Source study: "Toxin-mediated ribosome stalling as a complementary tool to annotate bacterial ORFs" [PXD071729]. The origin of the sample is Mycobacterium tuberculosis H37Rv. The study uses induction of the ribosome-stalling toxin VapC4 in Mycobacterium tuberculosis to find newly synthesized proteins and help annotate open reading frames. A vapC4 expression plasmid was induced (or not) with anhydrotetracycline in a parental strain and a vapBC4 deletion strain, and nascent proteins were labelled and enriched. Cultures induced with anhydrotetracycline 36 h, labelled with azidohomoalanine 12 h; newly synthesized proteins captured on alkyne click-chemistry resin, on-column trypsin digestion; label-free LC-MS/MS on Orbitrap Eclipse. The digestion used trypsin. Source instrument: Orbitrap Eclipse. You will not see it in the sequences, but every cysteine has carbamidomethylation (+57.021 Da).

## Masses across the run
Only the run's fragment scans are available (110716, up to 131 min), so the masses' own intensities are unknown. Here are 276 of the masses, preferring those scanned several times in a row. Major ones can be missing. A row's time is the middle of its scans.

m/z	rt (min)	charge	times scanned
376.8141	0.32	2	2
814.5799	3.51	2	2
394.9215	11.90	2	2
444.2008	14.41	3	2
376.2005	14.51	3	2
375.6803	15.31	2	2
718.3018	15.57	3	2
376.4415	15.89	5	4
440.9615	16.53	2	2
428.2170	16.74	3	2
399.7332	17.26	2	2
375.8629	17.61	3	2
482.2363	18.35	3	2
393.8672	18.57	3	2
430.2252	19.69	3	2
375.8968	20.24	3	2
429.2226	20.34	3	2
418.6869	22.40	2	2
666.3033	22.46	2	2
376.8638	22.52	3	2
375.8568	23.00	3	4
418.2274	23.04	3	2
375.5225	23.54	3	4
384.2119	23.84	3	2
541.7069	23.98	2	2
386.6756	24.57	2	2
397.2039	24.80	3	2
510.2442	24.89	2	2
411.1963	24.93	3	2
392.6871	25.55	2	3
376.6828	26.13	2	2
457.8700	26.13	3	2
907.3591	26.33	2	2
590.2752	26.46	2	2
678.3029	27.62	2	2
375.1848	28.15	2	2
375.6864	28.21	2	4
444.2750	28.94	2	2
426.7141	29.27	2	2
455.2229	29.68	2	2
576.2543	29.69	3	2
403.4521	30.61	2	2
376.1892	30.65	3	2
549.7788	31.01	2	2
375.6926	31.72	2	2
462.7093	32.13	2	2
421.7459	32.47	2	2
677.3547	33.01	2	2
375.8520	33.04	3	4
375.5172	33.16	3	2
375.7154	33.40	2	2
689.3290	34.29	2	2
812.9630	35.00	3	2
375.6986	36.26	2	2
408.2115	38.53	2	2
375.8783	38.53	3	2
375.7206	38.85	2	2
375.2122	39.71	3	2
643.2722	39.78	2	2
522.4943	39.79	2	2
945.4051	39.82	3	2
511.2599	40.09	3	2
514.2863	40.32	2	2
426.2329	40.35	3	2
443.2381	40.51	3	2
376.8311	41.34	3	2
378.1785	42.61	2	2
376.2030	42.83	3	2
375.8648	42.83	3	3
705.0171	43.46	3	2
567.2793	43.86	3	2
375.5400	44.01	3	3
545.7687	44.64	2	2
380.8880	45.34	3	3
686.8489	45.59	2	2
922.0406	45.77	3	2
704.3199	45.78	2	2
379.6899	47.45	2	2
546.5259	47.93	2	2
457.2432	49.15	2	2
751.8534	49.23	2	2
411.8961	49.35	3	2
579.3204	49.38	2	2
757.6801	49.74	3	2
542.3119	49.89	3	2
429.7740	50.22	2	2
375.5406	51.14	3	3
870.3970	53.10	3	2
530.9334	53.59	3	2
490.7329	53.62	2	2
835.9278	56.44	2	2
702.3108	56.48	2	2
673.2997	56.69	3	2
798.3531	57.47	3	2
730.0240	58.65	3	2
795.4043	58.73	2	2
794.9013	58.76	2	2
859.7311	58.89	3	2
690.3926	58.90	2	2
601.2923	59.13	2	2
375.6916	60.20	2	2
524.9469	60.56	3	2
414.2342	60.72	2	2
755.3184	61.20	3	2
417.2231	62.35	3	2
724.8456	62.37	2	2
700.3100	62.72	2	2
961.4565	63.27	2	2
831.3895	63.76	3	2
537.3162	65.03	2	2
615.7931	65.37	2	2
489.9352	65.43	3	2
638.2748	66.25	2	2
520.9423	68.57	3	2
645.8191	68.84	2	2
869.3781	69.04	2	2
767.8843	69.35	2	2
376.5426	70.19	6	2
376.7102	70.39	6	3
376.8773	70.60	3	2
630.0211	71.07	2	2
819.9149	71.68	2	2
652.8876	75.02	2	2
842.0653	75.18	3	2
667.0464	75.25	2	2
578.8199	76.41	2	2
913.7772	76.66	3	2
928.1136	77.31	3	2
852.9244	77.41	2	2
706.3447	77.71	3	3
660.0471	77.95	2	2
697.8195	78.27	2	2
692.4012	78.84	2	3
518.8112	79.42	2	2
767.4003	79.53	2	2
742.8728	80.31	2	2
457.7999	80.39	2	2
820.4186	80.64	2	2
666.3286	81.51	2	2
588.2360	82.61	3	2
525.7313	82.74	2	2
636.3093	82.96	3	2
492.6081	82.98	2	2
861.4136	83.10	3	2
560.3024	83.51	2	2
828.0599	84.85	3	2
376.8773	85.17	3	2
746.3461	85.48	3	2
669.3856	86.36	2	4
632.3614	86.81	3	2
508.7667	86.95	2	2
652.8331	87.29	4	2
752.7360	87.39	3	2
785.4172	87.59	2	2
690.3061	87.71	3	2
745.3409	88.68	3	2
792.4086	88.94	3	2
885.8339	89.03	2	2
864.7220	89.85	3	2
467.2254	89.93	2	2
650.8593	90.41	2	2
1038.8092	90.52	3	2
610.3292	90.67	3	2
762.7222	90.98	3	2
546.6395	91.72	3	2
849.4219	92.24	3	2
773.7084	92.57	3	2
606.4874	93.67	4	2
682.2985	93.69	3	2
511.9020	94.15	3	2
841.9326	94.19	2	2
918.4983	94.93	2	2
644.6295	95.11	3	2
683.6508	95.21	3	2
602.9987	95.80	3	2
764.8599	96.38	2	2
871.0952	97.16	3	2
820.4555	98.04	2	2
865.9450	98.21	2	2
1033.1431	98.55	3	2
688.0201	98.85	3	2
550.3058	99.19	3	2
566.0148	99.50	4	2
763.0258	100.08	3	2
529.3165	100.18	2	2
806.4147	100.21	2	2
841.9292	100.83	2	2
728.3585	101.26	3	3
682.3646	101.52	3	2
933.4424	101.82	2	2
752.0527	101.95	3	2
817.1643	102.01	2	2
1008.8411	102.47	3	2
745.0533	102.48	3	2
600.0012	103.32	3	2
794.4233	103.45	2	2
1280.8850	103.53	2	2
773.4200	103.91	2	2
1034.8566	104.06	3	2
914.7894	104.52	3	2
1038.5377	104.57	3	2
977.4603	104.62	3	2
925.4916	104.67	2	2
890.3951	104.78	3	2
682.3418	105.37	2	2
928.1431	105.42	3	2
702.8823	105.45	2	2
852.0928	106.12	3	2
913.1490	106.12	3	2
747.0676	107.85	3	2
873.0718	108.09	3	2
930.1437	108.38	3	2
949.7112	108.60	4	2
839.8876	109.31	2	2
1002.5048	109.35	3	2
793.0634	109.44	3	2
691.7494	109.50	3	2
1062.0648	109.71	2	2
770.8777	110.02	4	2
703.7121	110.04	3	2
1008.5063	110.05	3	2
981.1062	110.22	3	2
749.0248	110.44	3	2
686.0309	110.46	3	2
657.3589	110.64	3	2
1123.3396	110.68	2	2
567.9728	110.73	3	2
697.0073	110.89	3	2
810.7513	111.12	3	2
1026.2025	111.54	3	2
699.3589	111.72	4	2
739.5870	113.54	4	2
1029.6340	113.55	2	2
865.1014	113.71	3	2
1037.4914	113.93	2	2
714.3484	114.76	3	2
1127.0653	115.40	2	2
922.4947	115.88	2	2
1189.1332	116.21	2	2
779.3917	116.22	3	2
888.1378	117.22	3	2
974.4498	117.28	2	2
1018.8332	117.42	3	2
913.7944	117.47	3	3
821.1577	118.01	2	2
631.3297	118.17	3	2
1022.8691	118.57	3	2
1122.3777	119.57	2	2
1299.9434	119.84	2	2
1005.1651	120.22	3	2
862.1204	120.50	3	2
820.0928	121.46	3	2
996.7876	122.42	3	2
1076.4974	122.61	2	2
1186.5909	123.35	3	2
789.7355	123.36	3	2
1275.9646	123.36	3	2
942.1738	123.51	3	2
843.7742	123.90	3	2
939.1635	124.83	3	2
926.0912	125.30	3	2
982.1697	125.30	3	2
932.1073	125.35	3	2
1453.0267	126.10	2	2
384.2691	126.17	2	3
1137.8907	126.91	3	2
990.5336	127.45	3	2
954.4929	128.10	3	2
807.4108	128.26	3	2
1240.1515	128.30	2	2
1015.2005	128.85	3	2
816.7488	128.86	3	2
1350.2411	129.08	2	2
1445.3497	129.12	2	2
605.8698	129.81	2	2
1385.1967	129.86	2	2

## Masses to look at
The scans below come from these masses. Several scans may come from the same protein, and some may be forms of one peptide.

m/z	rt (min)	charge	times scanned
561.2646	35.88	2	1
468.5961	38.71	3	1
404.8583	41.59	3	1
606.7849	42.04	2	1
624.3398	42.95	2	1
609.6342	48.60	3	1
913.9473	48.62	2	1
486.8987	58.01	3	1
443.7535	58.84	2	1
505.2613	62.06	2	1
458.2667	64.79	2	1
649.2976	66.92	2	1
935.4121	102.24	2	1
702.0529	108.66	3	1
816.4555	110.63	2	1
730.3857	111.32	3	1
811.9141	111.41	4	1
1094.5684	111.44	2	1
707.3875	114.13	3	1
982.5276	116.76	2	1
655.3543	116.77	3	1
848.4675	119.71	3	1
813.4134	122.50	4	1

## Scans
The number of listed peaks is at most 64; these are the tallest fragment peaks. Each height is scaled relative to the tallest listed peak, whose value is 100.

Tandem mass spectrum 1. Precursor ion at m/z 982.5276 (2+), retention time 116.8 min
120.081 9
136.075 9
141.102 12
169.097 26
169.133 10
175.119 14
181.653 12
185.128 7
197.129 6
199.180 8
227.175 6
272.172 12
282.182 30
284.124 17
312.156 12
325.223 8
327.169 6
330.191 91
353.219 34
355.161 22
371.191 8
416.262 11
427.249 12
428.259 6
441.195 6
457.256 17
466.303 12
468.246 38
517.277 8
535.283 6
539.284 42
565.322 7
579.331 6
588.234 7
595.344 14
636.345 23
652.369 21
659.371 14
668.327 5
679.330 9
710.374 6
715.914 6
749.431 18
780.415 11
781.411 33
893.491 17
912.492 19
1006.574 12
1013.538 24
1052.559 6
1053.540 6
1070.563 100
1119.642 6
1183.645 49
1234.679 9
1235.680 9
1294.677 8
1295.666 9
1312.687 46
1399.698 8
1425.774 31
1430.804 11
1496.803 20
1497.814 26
Peak assignments:
y1 175.119
y4 416.262
y5 579.331
y6 636.345
y7 749.431
y8 912.492
y9 1013.538
y10 1070.563
y11 1183.645
y12 1312.687
y13 1425.774
y14 1496.803
b3 284.124
b4 355.161
b5 468.246
b6 539.284
b7 652.369
b8 781.411
b11 1052.559
y10-NH3 1053.540
y12-H2O 1294.677
y12-NH3 1295.666
a4 327.169
int(PA-CO) 141.102
int(PA) 169.097
int(AL) 185.128
int(PAL) 282.182
int(PALA) 353.219
int(PALAL) 466.303
int(PALALE) 595.344
imm(Y) 136.075
y14 isotope 1497.814
Leading candidate: ADPALALELGTYLGYGALR
Match confidence: 0.98

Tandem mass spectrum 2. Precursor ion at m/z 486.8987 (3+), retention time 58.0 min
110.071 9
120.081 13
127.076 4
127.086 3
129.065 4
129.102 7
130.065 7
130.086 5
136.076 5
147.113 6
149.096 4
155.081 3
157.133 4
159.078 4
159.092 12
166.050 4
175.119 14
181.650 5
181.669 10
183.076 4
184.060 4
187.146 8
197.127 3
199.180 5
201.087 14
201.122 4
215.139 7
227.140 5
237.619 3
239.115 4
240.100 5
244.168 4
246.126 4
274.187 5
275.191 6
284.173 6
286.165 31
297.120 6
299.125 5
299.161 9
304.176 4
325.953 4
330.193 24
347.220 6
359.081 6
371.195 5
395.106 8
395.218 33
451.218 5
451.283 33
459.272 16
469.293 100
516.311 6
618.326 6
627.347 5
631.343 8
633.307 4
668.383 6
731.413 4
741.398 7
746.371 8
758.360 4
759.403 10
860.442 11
Peak assignments:
y1 147.113
y2 284.173
y5 627.347
y6 741.398
y6++ 371.195
y1-H2O 129.102
y1-NH3 130.086
b2-H2O 239.115
b2-NH3 240.100
b3-NH3 297.120
imm(H) 110.071
imm(W) 159.092
Leading candidate: QQGMSWNTIEHK
Match confidence: 0.90

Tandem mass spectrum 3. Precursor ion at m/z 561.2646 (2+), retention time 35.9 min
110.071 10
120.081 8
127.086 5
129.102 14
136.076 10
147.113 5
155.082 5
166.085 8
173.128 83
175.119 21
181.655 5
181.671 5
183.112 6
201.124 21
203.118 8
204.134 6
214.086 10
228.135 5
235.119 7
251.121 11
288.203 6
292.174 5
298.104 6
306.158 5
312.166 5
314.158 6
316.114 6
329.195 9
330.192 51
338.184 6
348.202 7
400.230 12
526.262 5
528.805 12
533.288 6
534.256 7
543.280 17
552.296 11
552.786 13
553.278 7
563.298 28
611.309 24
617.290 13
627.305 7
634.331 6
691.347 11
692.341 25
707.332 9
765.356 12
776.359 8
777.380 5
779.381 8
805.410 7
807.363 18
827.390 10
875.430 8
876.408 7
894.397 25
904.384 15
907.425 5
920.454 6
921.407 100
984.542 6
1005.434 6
Peak assignments:
y1 175.119
y3 329.195
y4 400.230
y5 563.298
y6 692.341
y7 807.363
y8 921.407
b2 201.124
y3-NH3 312.166
y8-NH3 904.384
b2-H2O 183.112
a2 173.128
int(GP-CO) 127.086
int(GP) 155.082
imm(Y) 136.076
Leading candidate: TVNDEYAGPR
Match confidence: 0.99

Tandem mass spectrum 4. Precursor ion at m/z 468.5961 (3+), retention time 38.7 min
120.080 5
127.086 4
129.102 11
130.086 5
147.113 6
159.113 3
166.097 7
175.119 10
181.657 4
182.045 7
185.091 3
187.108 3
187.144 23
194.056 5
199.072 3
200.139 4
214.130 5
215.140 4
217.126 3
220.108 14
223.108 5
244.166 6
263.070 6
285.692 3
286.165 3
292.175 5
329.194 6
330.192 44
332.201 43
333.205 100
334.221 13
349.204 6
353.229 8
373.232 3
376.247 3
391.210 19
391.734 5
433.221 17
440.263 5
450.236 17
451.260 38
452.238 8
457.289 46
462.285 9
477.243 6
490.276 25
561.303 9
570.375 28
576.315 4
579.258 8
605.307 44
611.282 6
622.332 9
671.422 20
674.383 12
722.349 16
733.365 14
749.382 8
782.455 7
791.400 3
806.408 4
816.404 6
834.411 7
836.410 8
Peak assignments:
y1 147.113
y2 244.166
y4 457.289
y5 570.375
y5++ 285.692
y6 671.422
b3 391.210
b4 490.276
b5 605.307
b6 733.365
b7 834.411
y1-H2O 129.102
y1-NH3 130.086
y4-NH3 440.263
y7-NH3 782.455
y7-NH3++ 391.734
b7-H2O 816.404
a2 292.175
a4 462.285
Leading candidate: RYAVDQTIGRPK
Match confidence: 0.99

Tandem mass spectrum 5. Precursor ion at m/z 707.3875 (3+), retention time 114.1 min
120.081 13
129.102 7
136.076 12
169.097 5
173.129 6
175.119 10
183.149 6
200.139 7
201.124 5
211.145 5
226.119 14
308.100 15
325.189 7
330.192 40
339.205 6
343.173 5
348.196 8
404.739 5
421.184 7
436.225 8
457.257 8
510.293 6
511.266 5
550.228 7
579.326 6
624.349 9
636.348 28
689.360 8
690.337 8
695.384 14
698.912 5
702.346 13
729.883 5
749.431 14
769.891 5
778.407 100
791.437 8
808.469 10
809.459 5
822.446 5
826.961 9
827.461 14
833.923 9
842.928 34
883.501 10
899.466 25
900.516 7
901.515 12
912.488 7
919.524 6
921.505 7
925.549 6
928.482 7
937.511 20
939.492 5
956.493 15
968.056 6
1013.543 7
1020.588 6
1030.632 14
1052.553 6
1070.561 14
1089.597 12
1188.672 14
Relative to scan 1, the neutral mass is about 156.10 Da heavier. The peaks in common include scan 1's y1, y5, y6, y7, y8, y9 and y10. Shifted by that mass: scan 1's b4 to 511.266 (b5 here), b5 to 624.349 (b6 here), b6 to 695.384 (b7 here), b7 to 808.469 (b8 here), b8 to 937.511 (b9 here).
Peak assignments:
y1 175.119
y5 579.326
y6 636.348
y7 749.431
y8 912.488
y9 1013.543
y10 1070.561
b3 343.173
b5 511.266
b6 624.349
b7 695.384
b7++ 348.196
b8 808.469
b8++ 404.739
b9 937.511
y10-H2O 1052.553
b8-NH3 791.437
b11-H2O 1089.597
imm(Y) 136.076
Leading candidate: RADPALALELGTYLGYGALR
Match confidence: 0.99

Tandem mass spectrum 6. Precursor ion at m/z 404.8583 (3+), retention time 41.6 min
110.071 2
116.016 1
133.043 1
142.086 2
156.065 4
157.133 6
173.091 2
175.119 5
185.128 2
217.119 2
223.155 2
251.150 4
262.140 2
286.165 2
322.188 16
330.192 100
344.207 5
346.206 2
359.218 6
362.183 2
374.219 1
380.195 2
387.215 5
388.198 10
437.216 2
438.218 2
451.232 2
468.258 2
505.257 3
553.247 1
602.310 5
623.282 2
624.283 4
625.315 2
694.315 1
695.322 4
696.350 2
Peak assignments:
y1 175.119
y4 505.257
y5 602.310
b2 251.150
b3 380.195
b4 451.232
b3-H2O 362.183
a2 223.155
imm(H) 110.071
imm(C(cam)) 133.043
Leading candidate: HLEACPGCLR
Match confidence: 0.90

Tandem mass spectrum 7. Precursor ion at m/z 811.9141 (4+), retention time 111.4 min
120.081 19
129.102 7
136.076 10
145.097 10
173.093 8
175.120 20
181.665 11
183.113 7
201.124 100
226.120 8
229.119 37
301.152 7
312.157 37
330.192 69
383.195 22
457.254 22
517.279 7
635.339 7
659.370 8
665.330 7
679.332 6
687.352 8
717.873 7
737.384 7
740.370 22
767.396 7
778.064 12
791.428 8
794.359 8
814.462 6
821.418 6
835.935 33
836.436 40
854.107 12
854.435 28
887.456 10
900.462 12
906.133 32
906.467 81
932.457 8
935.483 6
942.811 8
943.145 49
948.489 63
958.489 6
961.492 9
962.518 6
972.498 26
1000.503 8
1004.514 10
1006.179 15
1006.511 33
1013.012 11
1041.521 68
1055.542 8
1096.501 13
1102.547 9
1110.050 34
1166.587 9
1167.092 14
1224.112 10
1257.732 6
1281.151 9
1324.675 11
Peak assignments:
y1 175.120
y7 814.462
y12++ 687.352
y15++ 835.935
y17++ 948.489
y18++ 1013.012
y19++ 1041.521
y20++ 1110.050
y20+++ 740.370
y21++ 1166.587
y21+++ 778.064
y22++ 1224.112
y23+++ 854.107
y25+++ 906.133
y27+++ 972.498
y28+++ 1006.179
b2 229.119
b3-H2O 312.157
b4-H2O 383.195
a2 201.124
int(TA-CO) 145.097
int(TA) 173.093
int(PQ) 226.120
int(TAQ) 301.152
y15++ isotope 836.436
y23+++ isotope 854.435
y25+++ isotope 906.467
y28+++ isotope 1006.511
y21++ isotope 1167.092
Leading candidate: DLTAQGVLDLHGEPQPTVAEMVETLGRPDR
Match confidence: 0.99

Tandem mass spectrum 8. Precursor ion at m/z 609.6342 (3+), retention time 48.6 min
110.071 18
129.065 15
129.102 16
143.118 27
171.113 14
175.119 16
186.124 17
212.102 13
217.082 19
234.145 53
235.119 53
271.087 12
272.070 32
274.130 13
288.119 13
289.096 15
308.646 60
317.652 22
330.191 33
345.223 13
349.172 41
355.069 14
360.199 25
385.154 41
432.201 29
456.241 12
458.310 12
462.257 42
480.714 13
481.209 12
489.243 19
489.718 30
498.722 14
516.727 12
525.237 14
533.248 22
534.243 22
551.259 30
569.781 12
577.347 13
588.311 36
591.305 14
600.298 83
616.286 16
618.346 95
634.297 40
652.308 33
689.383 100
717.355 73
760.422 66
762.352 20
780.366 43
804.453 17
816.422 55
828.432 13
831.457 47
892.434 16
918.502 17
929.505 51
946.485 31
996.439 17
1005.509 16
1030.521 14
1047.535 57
Peak assignments:
y2 234.145
y3 349.172
y4 462.257
y6 618.346
y7 689.383
y8 760.422
y9 831.457
y10 946.485
y11 1047.535
b2 235.119
b6 551.259
b7 652.308
b8 780.366
b10 996.439
b10++ 498.722
b11++ 534.243
y1-H2O 129.102
b3-H2O 274.130
b5-H2O 432.201
b6-H2O 533.248
b7-H2O 634.297
b7-H2O++ 317.652
b8-H2O 762.352
b10-H2O++ 489.718
b11-H2O++ 525.237
int(AG) 129.065
int(PGG) 212.102
int(TD) 217.082
int(TDA) 288.119
imm(H) 110.071
Leading candidate: HPGGTTTQTDAAAGVLDSK
Match confidence: 0.99
Apparently also in the isolation window: QCLVEVEGQR (2+, m/z 609.30): y1 175.119, b2 289.096, y3 360.199, y4 489.243, y5 588.311, y6 717.355, y7 816.422, y8 929.505

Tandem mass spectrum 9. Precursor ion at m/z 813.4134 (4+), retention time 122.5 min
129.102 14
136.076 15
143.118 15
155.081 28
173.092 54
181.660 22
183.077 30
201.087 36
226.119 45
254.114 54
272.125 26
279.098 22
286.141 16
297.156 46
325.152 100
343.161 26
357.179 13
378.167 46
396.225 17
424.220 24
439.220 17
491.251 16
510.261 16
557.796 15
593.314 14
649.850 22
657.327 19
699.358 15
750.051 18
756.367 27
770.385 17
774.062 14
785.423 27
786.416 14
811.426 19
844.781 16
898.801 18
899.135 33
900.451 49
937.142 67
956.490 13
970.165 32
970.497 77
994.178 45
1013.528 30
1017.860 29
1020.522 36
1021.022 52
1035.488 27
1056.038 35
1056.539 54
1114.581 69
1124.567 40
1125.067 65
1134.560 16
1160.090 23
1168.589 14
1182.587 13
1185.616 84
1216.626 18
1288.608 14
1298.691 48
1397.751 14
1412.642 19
Peak assignments:
y3 439.220
y4 510.261
y5 657.327
y6 785.423
y7 900.451
y8 1013.528
y9 1114.581
y9++ 557.796
y10 1185.616
y10++ 593.314
y11 1298.691
y11++ 649.850
y12 1397.751
y17++ 956.490
y19++ 1020.522
y20++ 1056.038
y21++ 1124.567
y21+++ 750.051
y22++ 1160.090
y23++ 1216.626
y23+++ 811.426
y25+++ 898.801
y26+++ 937.142
y27+++ 970.165
b2 201.087
b3 272.125
b4 343.161
y1-H2O 129.102
y10-NH3 1168.589
b2-H2O 183.077
b3-H2O 254.114
b4-H2O 325.152
b5-H2O 424.220
a2 173.092
int(DY) 279.098
int(AVD) 286.141
int(AAVD) 357.179
int(VDY) 378.167
int(DYVL) 491.251
imm(Y) 136.076
y25+++ isotope 899.135
y27+++ isotope 970.497
y19++ isotope 1021.022
y20++ isotope 1056.539
y21++ isotope 1125.067
Leading candidate: EAAAVDYVLAHAGAGNIDDVLATIDKFAYEK
Match confidence: 0.99

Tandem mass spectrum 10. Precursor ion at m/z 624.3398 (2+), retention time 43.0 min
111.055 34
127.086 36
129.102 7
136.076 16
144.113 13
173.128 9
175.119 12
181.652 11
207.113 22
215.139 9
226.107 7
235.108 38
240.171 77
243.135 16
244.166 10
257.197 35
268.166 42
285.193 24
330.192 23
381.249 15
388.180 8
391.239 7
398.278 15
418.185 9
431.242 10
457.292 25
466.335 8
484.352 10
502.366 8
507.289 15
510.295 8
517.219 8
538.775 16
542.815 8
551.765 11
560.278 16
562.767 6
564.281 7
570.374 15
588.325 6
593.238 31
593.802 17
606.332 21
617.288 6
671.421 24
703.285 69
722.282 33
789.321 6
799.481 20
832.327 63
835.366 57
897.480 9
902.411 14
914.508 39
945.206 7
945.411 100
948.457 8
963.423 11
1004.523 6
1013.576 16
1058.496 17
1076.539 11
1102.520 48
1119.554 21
Compared with scan 4, this peptide measures about 156.10 Da lighter. The peaks in common include scan 4's y2, y4, y5 and y6. Moved by the same mass: scan 4's b3 to 235.108 (b2 here).
Peak assignments:
y2 244.166
y4 457.292
y5 570.374
y6 671.421
y7 799.481
y8 914.508
y9 1013.576
y9++ 507.289
y10++ 542.815
b2 235.108
b9 1004.523
y1-H2O 129.102
y7-H2O++ 391.239
y8-NH3 897.480
a2 207.113
imm(Y) 136.076
Leading candidate: YAVDQTIGRPK
Match confidence: 0.99

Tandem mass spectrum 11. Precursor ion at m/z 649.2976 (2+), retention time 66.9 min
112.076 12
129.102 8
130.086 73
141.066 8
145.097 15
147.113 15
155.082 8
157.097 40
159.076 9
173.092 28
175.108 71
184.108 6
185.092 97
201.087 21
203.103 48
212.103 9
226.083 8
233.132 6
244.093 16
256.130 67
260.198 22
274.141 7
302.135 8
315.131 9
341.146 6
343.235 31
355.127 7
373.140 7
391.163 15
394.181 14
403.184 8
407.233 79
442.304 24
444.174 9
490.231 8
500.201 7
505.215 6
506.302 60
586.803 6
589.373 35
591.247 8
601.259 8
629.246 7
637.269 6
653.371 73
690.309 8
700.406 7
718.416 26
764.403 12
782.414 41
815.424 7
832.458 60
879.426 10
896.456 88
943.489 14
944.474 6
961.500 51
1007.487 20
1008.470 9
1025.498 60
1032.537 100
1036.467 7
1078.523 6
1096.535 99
Peak assignments: no assignments
Leading candidate: unassigned
A peptide near this m/z would explain some peaks: TTAENEFVM[Oxidation]LK (2+, m/z 649.82): y1 147.113, b2 203.103, y2 260.198, b3 274.141, b4 403.184, y3 407.233, y4 506.302, y5 653.371, y6 782.414, y7 896.456, y8 1025.498, y9 1096.535

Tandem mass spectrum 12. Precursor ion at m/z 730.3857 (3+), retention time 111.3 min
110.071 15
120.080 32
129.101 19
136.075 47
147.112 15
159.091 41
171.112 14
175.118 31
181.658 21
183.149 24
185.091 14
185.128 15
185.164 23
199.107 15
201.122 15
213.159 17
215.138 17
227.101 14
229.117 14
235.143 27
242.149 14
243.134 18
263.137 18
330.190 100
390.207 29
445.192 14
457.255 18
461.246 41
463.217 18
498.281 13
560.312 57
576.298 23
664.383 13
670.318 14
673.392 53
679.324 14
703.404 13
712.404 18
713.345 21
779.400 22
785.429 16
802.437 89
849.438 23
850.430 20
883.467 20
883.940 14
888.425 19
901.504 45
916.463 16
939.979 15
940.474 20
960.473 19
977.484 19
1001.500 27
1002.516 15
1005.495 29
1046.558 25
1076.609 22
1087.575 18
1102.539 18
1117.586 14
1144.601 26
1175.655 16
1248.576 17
Peak assignments:
y1 175.118
y3 390.207
y4 461.246
y5 560.312
y6 673.392
y7 802.437
y8 901.504
y9 1087.575
y10 1144.601
b2 263.137
b4 463.217
b5 576.298
a2 235.143
int(PTGWVE) 670.318
imm(Y) 136.075
imm(W) 159.091
Leading candidate: VYAEIVGNPTGWVEIVASQR as its M+1 isotope
Match confidence: 0.99

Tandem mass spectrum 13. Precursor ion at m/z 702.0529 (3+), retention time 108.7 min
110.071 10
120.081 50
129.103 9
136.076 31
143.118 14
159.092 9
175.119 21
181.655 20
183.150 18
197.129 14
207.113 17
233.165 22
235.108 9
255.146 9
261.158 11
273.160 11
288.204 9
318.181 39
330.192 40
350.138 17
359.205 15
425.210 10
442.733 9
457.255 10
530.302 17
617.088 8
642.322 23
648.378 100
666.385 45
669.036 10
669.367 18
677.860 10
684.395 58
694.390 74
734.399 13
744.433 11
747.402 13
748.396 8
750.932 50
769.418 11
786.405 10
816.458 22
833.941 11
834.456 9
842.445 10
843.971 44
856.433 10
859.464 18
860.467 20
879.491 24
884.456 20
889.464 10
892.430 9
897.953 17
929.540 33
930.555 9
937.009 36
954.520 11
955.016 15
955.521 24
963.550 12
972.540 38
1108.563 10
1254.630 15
Peak assignments:
y1 175.119
y7 747.402
y8 884.456
y8++ 442.733
y11 1254.630
y14++ 769.418
y15++ 833.941
y17++ 954.520
b2 197.129
y10-H2O 1108.563
y16-NH3++ 889.464
b7-NH3 734.399
imm(H) 110.071
y17++ isotope 955.016
y17++ 2nd isotope 955.521
Leading candidate: VPIQEALVQLEHDGIVSTR
Match confidence: 0.90

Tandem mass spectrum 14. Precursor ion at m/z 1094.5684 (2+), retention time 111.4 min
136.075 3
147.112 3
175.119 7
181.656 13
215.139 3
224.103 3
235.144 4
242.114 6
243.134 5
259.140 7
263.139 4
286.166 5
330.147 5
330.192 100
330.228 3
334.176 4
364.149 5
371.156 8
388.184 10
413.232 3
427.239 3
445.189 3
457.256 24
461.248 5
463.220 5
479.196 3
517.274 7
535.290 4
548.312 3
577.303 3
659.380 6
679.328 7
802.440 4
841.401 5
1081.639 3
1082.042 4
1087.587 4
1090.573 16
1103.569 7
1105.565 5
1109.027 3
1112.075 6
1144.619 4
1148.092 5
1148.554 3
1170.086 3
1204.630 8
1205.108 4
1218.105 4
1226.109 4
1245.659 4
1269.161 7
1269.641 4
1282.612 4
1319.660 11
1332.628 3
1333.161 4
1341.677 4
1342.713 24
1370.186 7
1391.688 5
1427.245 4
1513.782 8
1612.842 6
Peak assignments:
y1 175.119
y4 461.248
y7 802.440
y9 1087.587
y10 1144.619
y11 1245.659
y12 1342.713
y14 1513.782
y15 1612.842
b2 263.139
b3 334.176
b4 463.220
b12-H2O 1269.641
a2 235.144
imm(Y) 136.075
Leading candidate: VYAEIVGNPTGWVEIVASQR
Match confidence: 0.90

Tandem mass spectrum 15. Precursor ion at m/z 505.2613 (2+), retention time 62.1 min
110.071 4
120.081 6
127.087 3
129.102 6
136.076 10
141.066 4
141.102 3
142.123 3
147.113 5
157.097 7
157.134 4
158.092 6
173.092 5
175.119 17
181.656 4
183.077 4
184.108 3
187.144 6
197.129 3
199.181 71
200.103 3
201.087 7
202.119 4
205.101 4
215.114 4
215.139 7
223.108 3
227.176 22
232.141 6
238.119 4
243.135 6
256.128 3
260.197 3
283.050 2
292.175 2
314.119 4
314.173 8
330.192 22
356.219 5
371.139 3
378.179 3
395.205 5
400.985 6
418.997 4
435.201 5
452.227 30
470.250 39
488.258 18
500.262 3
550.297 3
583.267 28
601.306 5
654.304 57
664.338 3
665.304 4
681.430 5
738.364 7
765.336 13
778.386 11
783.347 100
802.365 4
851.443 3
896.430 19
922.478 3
Peak assignments:
y1 175.119
y2 232.141
y3 395.205
y4 452.227
y5 583.267
y6 654.304
y7 783.347
y8 896.430
b2 227.176
b3 356.219
b7 778.386
y1-NH3 158.092
y2-NH3 215.114
y3-NH3 378.179
y4-NH3 435.201
y7-H2O 765.336
a2 199.181
int(EA-CO) 173.092
int(EA-H2O) 183.077
int(EA) 201.087
int(LE-CO) 215.139
int(LE) 243.135
int(LEA) 314.173
imm(Y) 136.076
Leading candidate: LLEAMGYGR
Match confidence: 0.99

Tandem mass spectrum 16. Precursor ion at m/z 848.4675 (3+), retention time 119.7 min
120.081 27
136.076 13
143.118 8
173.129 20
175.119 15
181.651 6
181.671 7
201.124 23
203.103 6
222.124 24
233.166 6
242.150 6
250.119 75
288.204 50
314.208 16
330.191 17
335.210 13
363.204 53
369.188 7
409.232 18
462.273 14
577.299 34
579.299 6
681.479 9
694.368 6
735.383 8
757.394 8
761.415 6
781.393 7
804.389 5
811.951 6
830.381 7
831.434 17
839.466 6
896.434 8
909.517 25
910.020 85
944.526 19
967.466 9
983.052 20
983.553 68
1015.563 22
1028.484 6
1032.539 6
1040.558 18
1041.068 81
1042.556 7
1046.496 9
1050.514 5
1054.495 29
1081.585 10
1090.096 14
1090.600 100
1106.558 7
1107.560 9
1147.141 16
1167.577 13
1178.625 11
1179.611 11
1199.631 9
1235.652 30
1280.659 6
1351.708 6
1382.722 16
Peak assignments:
y1 175.119
y2 288.204
y6 757.394
y11 1351.708
y13++ 761.415
y14++ 811.951
y16++ 910.020
y17++ 983.553
y18++ 1041.068
y19++ 1090.600
y20++ 1147.141
b6++ 363.204
y8-H2O 967.466
y18-NH3++ 1032.539
y19-H2O++ 1081.585
int(VT-CO) 173.129
int(VT) 201.124
int(VTL) 314.208
int(RPN[Deamidated]) 369.188
imm(F) 120.081
Leading candidate: LHLVDFPVTLGIRPN[Deamidated]IPQEDLR
Match confidence: 0.50

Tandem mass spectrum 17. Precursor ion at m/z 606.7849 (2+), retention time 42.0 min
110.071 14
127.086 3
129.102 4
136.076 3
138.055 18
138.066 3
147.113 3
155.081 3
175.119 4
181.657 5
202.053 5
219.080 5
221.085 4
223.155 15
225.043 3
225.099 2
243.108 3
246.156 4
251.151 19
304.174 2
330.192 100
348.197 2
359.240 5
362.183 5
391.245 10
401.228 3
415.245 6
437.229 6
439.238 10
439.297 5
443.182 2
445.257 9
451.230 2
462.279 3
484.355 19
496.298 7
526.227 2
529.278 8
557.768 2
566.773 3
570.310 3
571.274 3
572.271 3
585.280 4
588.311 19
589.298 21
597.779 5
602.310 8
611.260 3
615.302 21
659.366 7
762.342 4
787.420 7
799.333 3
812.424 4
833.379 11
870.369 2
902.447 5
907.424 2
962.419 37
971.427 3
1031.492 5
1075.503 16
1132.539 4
Same neutral mass as scan 6, at another charge and at about the same time. Recurring here: scan 6's b2, b4, y1 and y5.
Peak assignments:
y1 175.119
y5 602.310
y6 762.342
y7 833.379
y8 962.419
y9 1075.503
b2 251.151
b4 451.230
b5 611.260
y5-NH3 585.280
b3-H2O 362.183
a2 223.155
parent-H2O++ 597.779
imm(H) 110.071
Leading candidate: HLEACPGCLR
Match confidence: 0.99
Apparently also in the isolation window: AM[Oxidation]ANGEPTEDQYHIAR (3+, m/z 606.94): b2 219.080, y2 246.156, y3 359.240, y4 496.298, y5 659.366, y6 787.420, y7 902.447, y8 1031.492, y9 1132.539

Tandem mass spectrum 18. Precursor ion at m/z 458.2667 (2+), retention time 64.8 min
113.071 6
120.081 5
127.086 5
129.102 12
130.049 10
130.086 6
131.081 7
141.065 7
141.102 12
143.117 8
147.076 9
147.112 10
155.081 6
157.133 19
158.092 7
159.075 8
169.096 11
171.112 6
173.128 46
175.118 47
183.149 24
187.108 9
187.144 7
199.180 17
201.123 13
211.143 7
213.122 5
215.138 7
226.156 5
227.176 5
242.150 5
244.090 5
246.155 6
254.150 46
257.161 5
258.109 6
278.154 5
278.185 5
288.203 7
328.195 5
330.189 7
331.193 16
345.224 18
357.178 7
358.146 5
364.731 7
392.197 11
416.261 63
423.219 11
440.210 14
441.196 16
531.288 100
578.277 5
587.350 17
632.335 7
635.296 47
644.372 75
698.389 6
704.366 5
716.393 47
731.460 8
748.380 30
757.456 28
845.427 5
Peak assignments:
y1 175.118
y3 345.224
y4 416.261
y5 531.288
y6 644.372
y7 757.456
b2 159.075
y1-NH3 158.092
y2-NH3 257.161
y3-NH3 328.195
b2-H2O 141.065
b3-H2O 254.150
a2 131.081
int(AV-CO) 143.117
int(AV) 171.112
int(TL-CO) 187.144
int(LL-CO) 199.180
int(TL) 215.138
int(LL) 227.176
int(AAV) 242.150
int(DAA) 258.109
int(DAAV) 357.178
Leading candidate: GTLLDAAVR
Match confidence: 0.99
Apparently also in the isolation window: APIGWNMK (2+, m/z 458.74): y1 147.112, b2 169.096, y2 278.154, y3 392.197, y4 578.277, y5 635.296, y6 748.380, y7 845.427

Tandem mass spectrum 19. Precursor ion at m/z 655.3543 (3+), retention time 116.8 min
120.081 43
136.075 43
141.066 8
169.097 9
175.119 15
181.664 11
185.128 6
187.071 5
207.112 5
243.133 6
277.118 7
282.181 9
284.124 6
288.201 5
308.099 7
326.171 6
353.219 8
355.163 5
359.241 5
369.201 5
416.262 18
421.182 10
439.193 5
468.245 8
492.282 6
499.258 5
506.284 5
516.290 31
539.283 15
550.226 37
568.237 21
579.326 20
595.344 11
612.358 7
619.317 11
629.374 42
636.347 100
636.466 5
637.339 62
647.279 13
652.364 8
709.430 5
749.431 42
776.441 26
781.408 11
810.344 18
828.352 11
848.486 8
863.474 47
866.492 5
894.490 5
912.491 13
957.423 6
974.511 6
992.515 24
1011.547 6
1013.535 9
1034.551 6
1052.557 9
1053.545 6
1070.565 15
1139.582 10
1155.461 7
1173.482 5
The same neutral mass as scan 1, in a different charge state and at about the same time. Recurring here: scan 1's y1, y4, y5, y6, y7, y8, y9 and y10.
Peak assignments:
y1 175.119
y2 288.201
y3 359.241
y4 416.262
y5 579.326
y6 636.347
y7 749.431
y8 912.491
y9 1013.535
y10 1070.565
b2 187.071
b3 284.124
b4 355.163
b5 468.245
b6 539.283
b7 652.364
b8 781.408
b9 894.490
b11 1052.557
y6-NH3 619.317
y10-NH3 1053.545
b11-H2O 1034.551
a9 866.492
int(PAL) 282.181
int(PALA) 353.219
int(PALALE) 595.344
imm(Y) 136.075
Leading candidate: ADPALALELGTYLGYGALR
Match confidence: 0.99

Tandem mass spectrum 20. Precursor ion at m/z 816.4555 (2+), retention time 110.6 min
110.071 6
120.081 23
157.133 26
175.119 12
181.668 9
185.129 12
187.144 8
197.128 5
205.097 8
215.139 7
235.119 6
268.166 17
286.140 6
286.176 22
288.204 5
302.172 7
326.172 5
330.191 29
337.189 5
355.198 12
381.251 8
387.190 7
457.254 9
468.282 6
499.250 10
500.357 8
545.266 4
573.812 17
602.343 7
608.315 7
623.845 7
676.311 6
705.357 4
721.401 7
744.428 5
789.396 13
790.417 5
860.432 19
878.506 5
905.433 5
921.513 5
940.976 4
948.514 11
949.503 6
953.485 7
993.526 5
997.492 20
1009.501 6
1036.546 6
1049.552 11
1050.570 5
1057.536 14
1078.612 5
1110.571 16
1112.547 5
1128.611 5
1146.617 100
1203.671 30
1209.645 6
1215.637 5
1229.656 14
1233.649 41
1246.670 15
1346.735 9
Peak assignments:
y1 175.119
y2 288.204
y4 500.357
y6 744.428
y8 948.514
y10 1146.617
y10++ 573.812
y11 1233.649
y12 1346.735
b2 185.129
b3 286.176
y10-H2O 1128.611
y11-H2O 1215.637
b3-H2O 268.166
b4-H2O 381.251
b5-H2O 468.282
a2 157.133
int(LT-CO) 187.144
int(LT-H2O) 197.128
int(GF) 205.097
int(LT) 215.139
int(SPT) 286.140
int(TLS) 302.172
imm(F) 120.081
Leading candidate: ALTLSPTGFEDLVIR
Match confidence: 0.99
Apparently also in the isolation window: ALFGAEFANVQPHSGAQANAAVLHALMSPGER (4+, m/z 816.16): y5 545.266, y6 676.311, y7 789.396, y8 860.432, y9 997.492, y10 1110.571, y11 1209.645

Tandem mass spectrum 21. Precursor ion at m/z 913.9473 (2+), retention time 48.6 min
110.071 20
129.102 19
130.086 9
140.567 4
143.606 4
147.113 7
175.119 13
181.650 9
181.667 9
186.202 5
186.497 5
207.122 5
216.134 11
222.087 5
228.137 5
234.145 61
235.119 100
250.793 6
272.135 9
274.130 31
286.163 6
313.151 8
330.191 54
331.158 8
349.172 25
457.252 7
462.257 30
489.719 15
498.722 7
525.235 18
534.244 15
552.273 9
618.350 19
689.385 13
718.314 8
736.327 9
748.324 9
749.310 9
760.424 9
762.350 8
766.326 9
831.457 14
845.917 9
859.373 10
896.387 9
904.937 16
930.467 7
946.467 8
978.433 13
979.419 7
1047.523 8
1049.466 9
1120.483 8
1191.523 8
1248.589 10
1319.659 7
The same neutral mass as scan 8, in a different charge state and at about the same time. The peaks in common include scan 8's y2, y3, y4, y6, y7, y8, y9 and y11.
Peak assignments:
y1 147.113
y2 234.145
y3 349.172
y4 462.257
y6 618.350
y7 689.385
y8 760.424
y9 831.457
y11 1047.523
b2 235.119
b10++ 498.722
b11++ 534.244
y1-H2O 129.102
y1-NH3 130.086
y2-H2O 216.134
y3-H2O 331.158
b3-H2O 274.130
b8-H2O 762.350
b10-H2O 978.433
b10-NH3 979.419
b10-H2O++ 489.719
b11-H2O 1049.466
b11-H2O++ 525.235
b12-H2O 1120.483
b13-H2O 1191.523
a2 207.122
parent-H2O++ 904.937
int(PGGT) 313.151
imm(H) 110.071
Leading candidate: HPGGTTTQTDAAAGVLDSK
Match confidence: 0.99

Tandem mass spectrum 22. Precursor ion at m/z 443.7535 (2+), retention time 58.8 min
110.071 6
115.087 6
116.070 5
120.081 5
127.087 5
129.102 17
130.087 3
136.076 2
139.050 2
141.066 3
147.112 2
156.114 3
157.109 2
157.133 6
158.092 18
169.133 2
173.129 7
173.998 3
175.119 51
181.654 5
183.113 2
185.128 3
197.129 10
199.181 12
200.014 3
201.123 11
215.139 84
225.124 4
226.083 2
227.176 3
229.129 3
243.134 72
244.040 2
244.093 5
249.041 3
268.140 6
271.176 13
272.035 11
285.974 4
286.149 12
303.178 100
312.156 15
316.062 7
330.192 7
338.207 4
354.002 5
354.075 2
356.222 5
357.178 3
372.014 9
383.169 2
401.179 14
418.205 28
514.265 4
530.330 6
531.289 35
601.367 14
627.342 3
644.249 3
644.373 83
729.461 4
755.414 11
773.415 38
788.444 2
Peak assignments:
y1 175.119
y3 303.178
y4 418.205
y5 531.289
y6 644.373
y7 773.415
b2 243.134
b3 356.222
y1-H2O 157.109
y1-NH3 158.092
y2-NH3 229.129
y3-NH3 286.149
y4-NH3 401.179
y5-NH3 514.265
y6-NH3 627.342
b2-H2O 225.124
b3-H2O 338.207
a2 215.139
int(LI-CO) 199.181
int(LI) 227.176
int(DGA) 244.093
int(IDGA) 357.178
Leading candidate: IELIDGAR
Match confidence: 0.99

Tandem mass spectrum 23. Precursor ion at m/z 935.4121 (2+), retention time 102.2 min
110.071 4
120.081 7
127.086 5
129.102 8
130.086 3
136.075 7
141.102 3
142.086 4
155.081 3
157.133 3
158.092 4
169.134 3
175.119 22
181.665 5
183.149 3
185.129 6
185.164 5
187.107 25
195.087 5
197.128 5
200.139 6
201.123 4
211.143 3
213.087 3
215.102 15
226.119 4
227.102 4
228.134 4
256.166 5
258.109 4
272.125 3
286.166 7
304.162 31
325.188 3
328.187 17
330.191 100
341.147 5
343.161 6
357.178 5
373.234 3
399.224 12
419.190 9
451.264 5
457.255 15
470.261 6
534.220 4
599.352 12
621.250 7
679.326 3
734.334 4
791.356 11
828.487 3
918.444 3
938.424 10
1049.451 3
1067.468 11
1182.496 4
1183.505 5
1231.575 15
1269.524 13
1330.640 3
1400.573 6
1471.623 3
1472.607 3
Peak assignments:
y1 175.119
y2 304.162
y3 419.190
y4 534.220
y5 621.250
y6 734.334
y7 791.356
y8 938.424
y9 1067.468
y10 1182.496
y11 1269.524
y12 1400.573
y13 1471.623
b2 215.102
b3 328.187
b4 399.224
b5 470.261
y1-NH3 158.092
y9-H2O 1049.451
b12-H2O 1231.575
a2 187.107
int(IA-CO) 157.133
int(IA) 185.129
int(LS) 201.123
int(IAA) 256.166
imm(F) 120.081
y10 isotope 1183.505
Leading candidate: DVIAAMSDEFGLSDDER
Match confidence: 0.99

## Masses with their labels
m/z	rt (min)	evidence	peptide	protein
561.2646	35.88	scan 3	TVNDEYAGPR	Rv0043c
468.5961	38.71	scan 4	RYAVDQTIGRPK	mrr
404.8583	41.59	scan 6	HLEACPGCLR	rshA
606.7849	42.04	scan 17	HLEACPGCLR	rshA
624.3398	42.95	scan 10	YAVDQTIGRPK	mrr
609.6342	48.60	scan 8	HPGGTTTQTDAAAGVLDSK	espG1
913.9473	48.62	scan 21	HPGGTTTQTDAAAGVLDSK	espG1
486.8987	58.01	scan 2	QQGMSWNTIEHK	Rv1703c
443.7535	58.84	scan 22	IELIDGAR	mrr
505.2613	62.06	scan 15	LLEAMGYGR	mrr
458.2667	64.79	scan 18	GTLLDAAVR	Rv1703c
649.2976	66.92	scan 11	unassigned	-
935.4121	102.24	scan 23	DVIAAMSDEFGLSDDER	mrr
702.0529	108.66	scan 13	VPIQEALVQLEHDGIVSTR	Rv0043c
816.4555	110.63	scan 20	ALTLSPTGFEDLVIR	mrr
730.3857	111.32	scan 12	VYAEIVGNPTGWVEIVASQR as its M+1 isotope	espG1
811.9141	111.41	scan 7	DLTAQGVLDLHGEPQPTVAEMVETLGRPDR	espG1
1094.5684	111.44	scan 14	VYAEIVGNPTGWVEIVASQR	espG1
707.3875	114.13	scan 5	RADPALALELGTYLGYGALR	Rv1703c
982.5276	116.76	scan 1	ADPALALELGTYLGYGALR	Rv1703c
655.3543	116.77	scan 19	ADPALALELGTYLGYGALR	Rv1703c
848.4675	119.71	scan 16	LHLVDFPVTLGIRPN[Deamidated]IPQEDLR (only a guess)	espG1, if the peptide is right
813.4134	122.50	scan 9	EAAAVDYVLAHAGAGNIDDVLATIDKFAYEK	Rv1703c

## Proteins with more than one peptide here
- Scans 1, 2, 5, 9, 18 and 19: 5 peptides of Probable O-methyltransferase Rv1703c (Rv1703c, L0TAD5). These scans cover residues 19-49, 60-88 and 202-213 of its 233 residues.
- Scans 3 and 13: 2 peptides of Uncharacterized HTH-type transcriptional regulator Rv0043c (Rv0043c, P9WMG9). These scans cover residues 46-64 and 135-144 of its 244 residues.
- Scans 4, 10, 15, 20, 22 and 23: 6 peptides of Probable restriction system protein Mrr (mrr, I6Y9K2). These scans cover residues 27-43, 160-183, 218-229 and 268-275 of its 306 residues.
- Scans 7, 8, 12, 14 and 21: 3 peptides of ESX-1 secretion-associated protein EspG1 (espG1, P96210). These scans cover residues 64-93 and 188-226 of its 283 residues. Scan 16 may belong here too.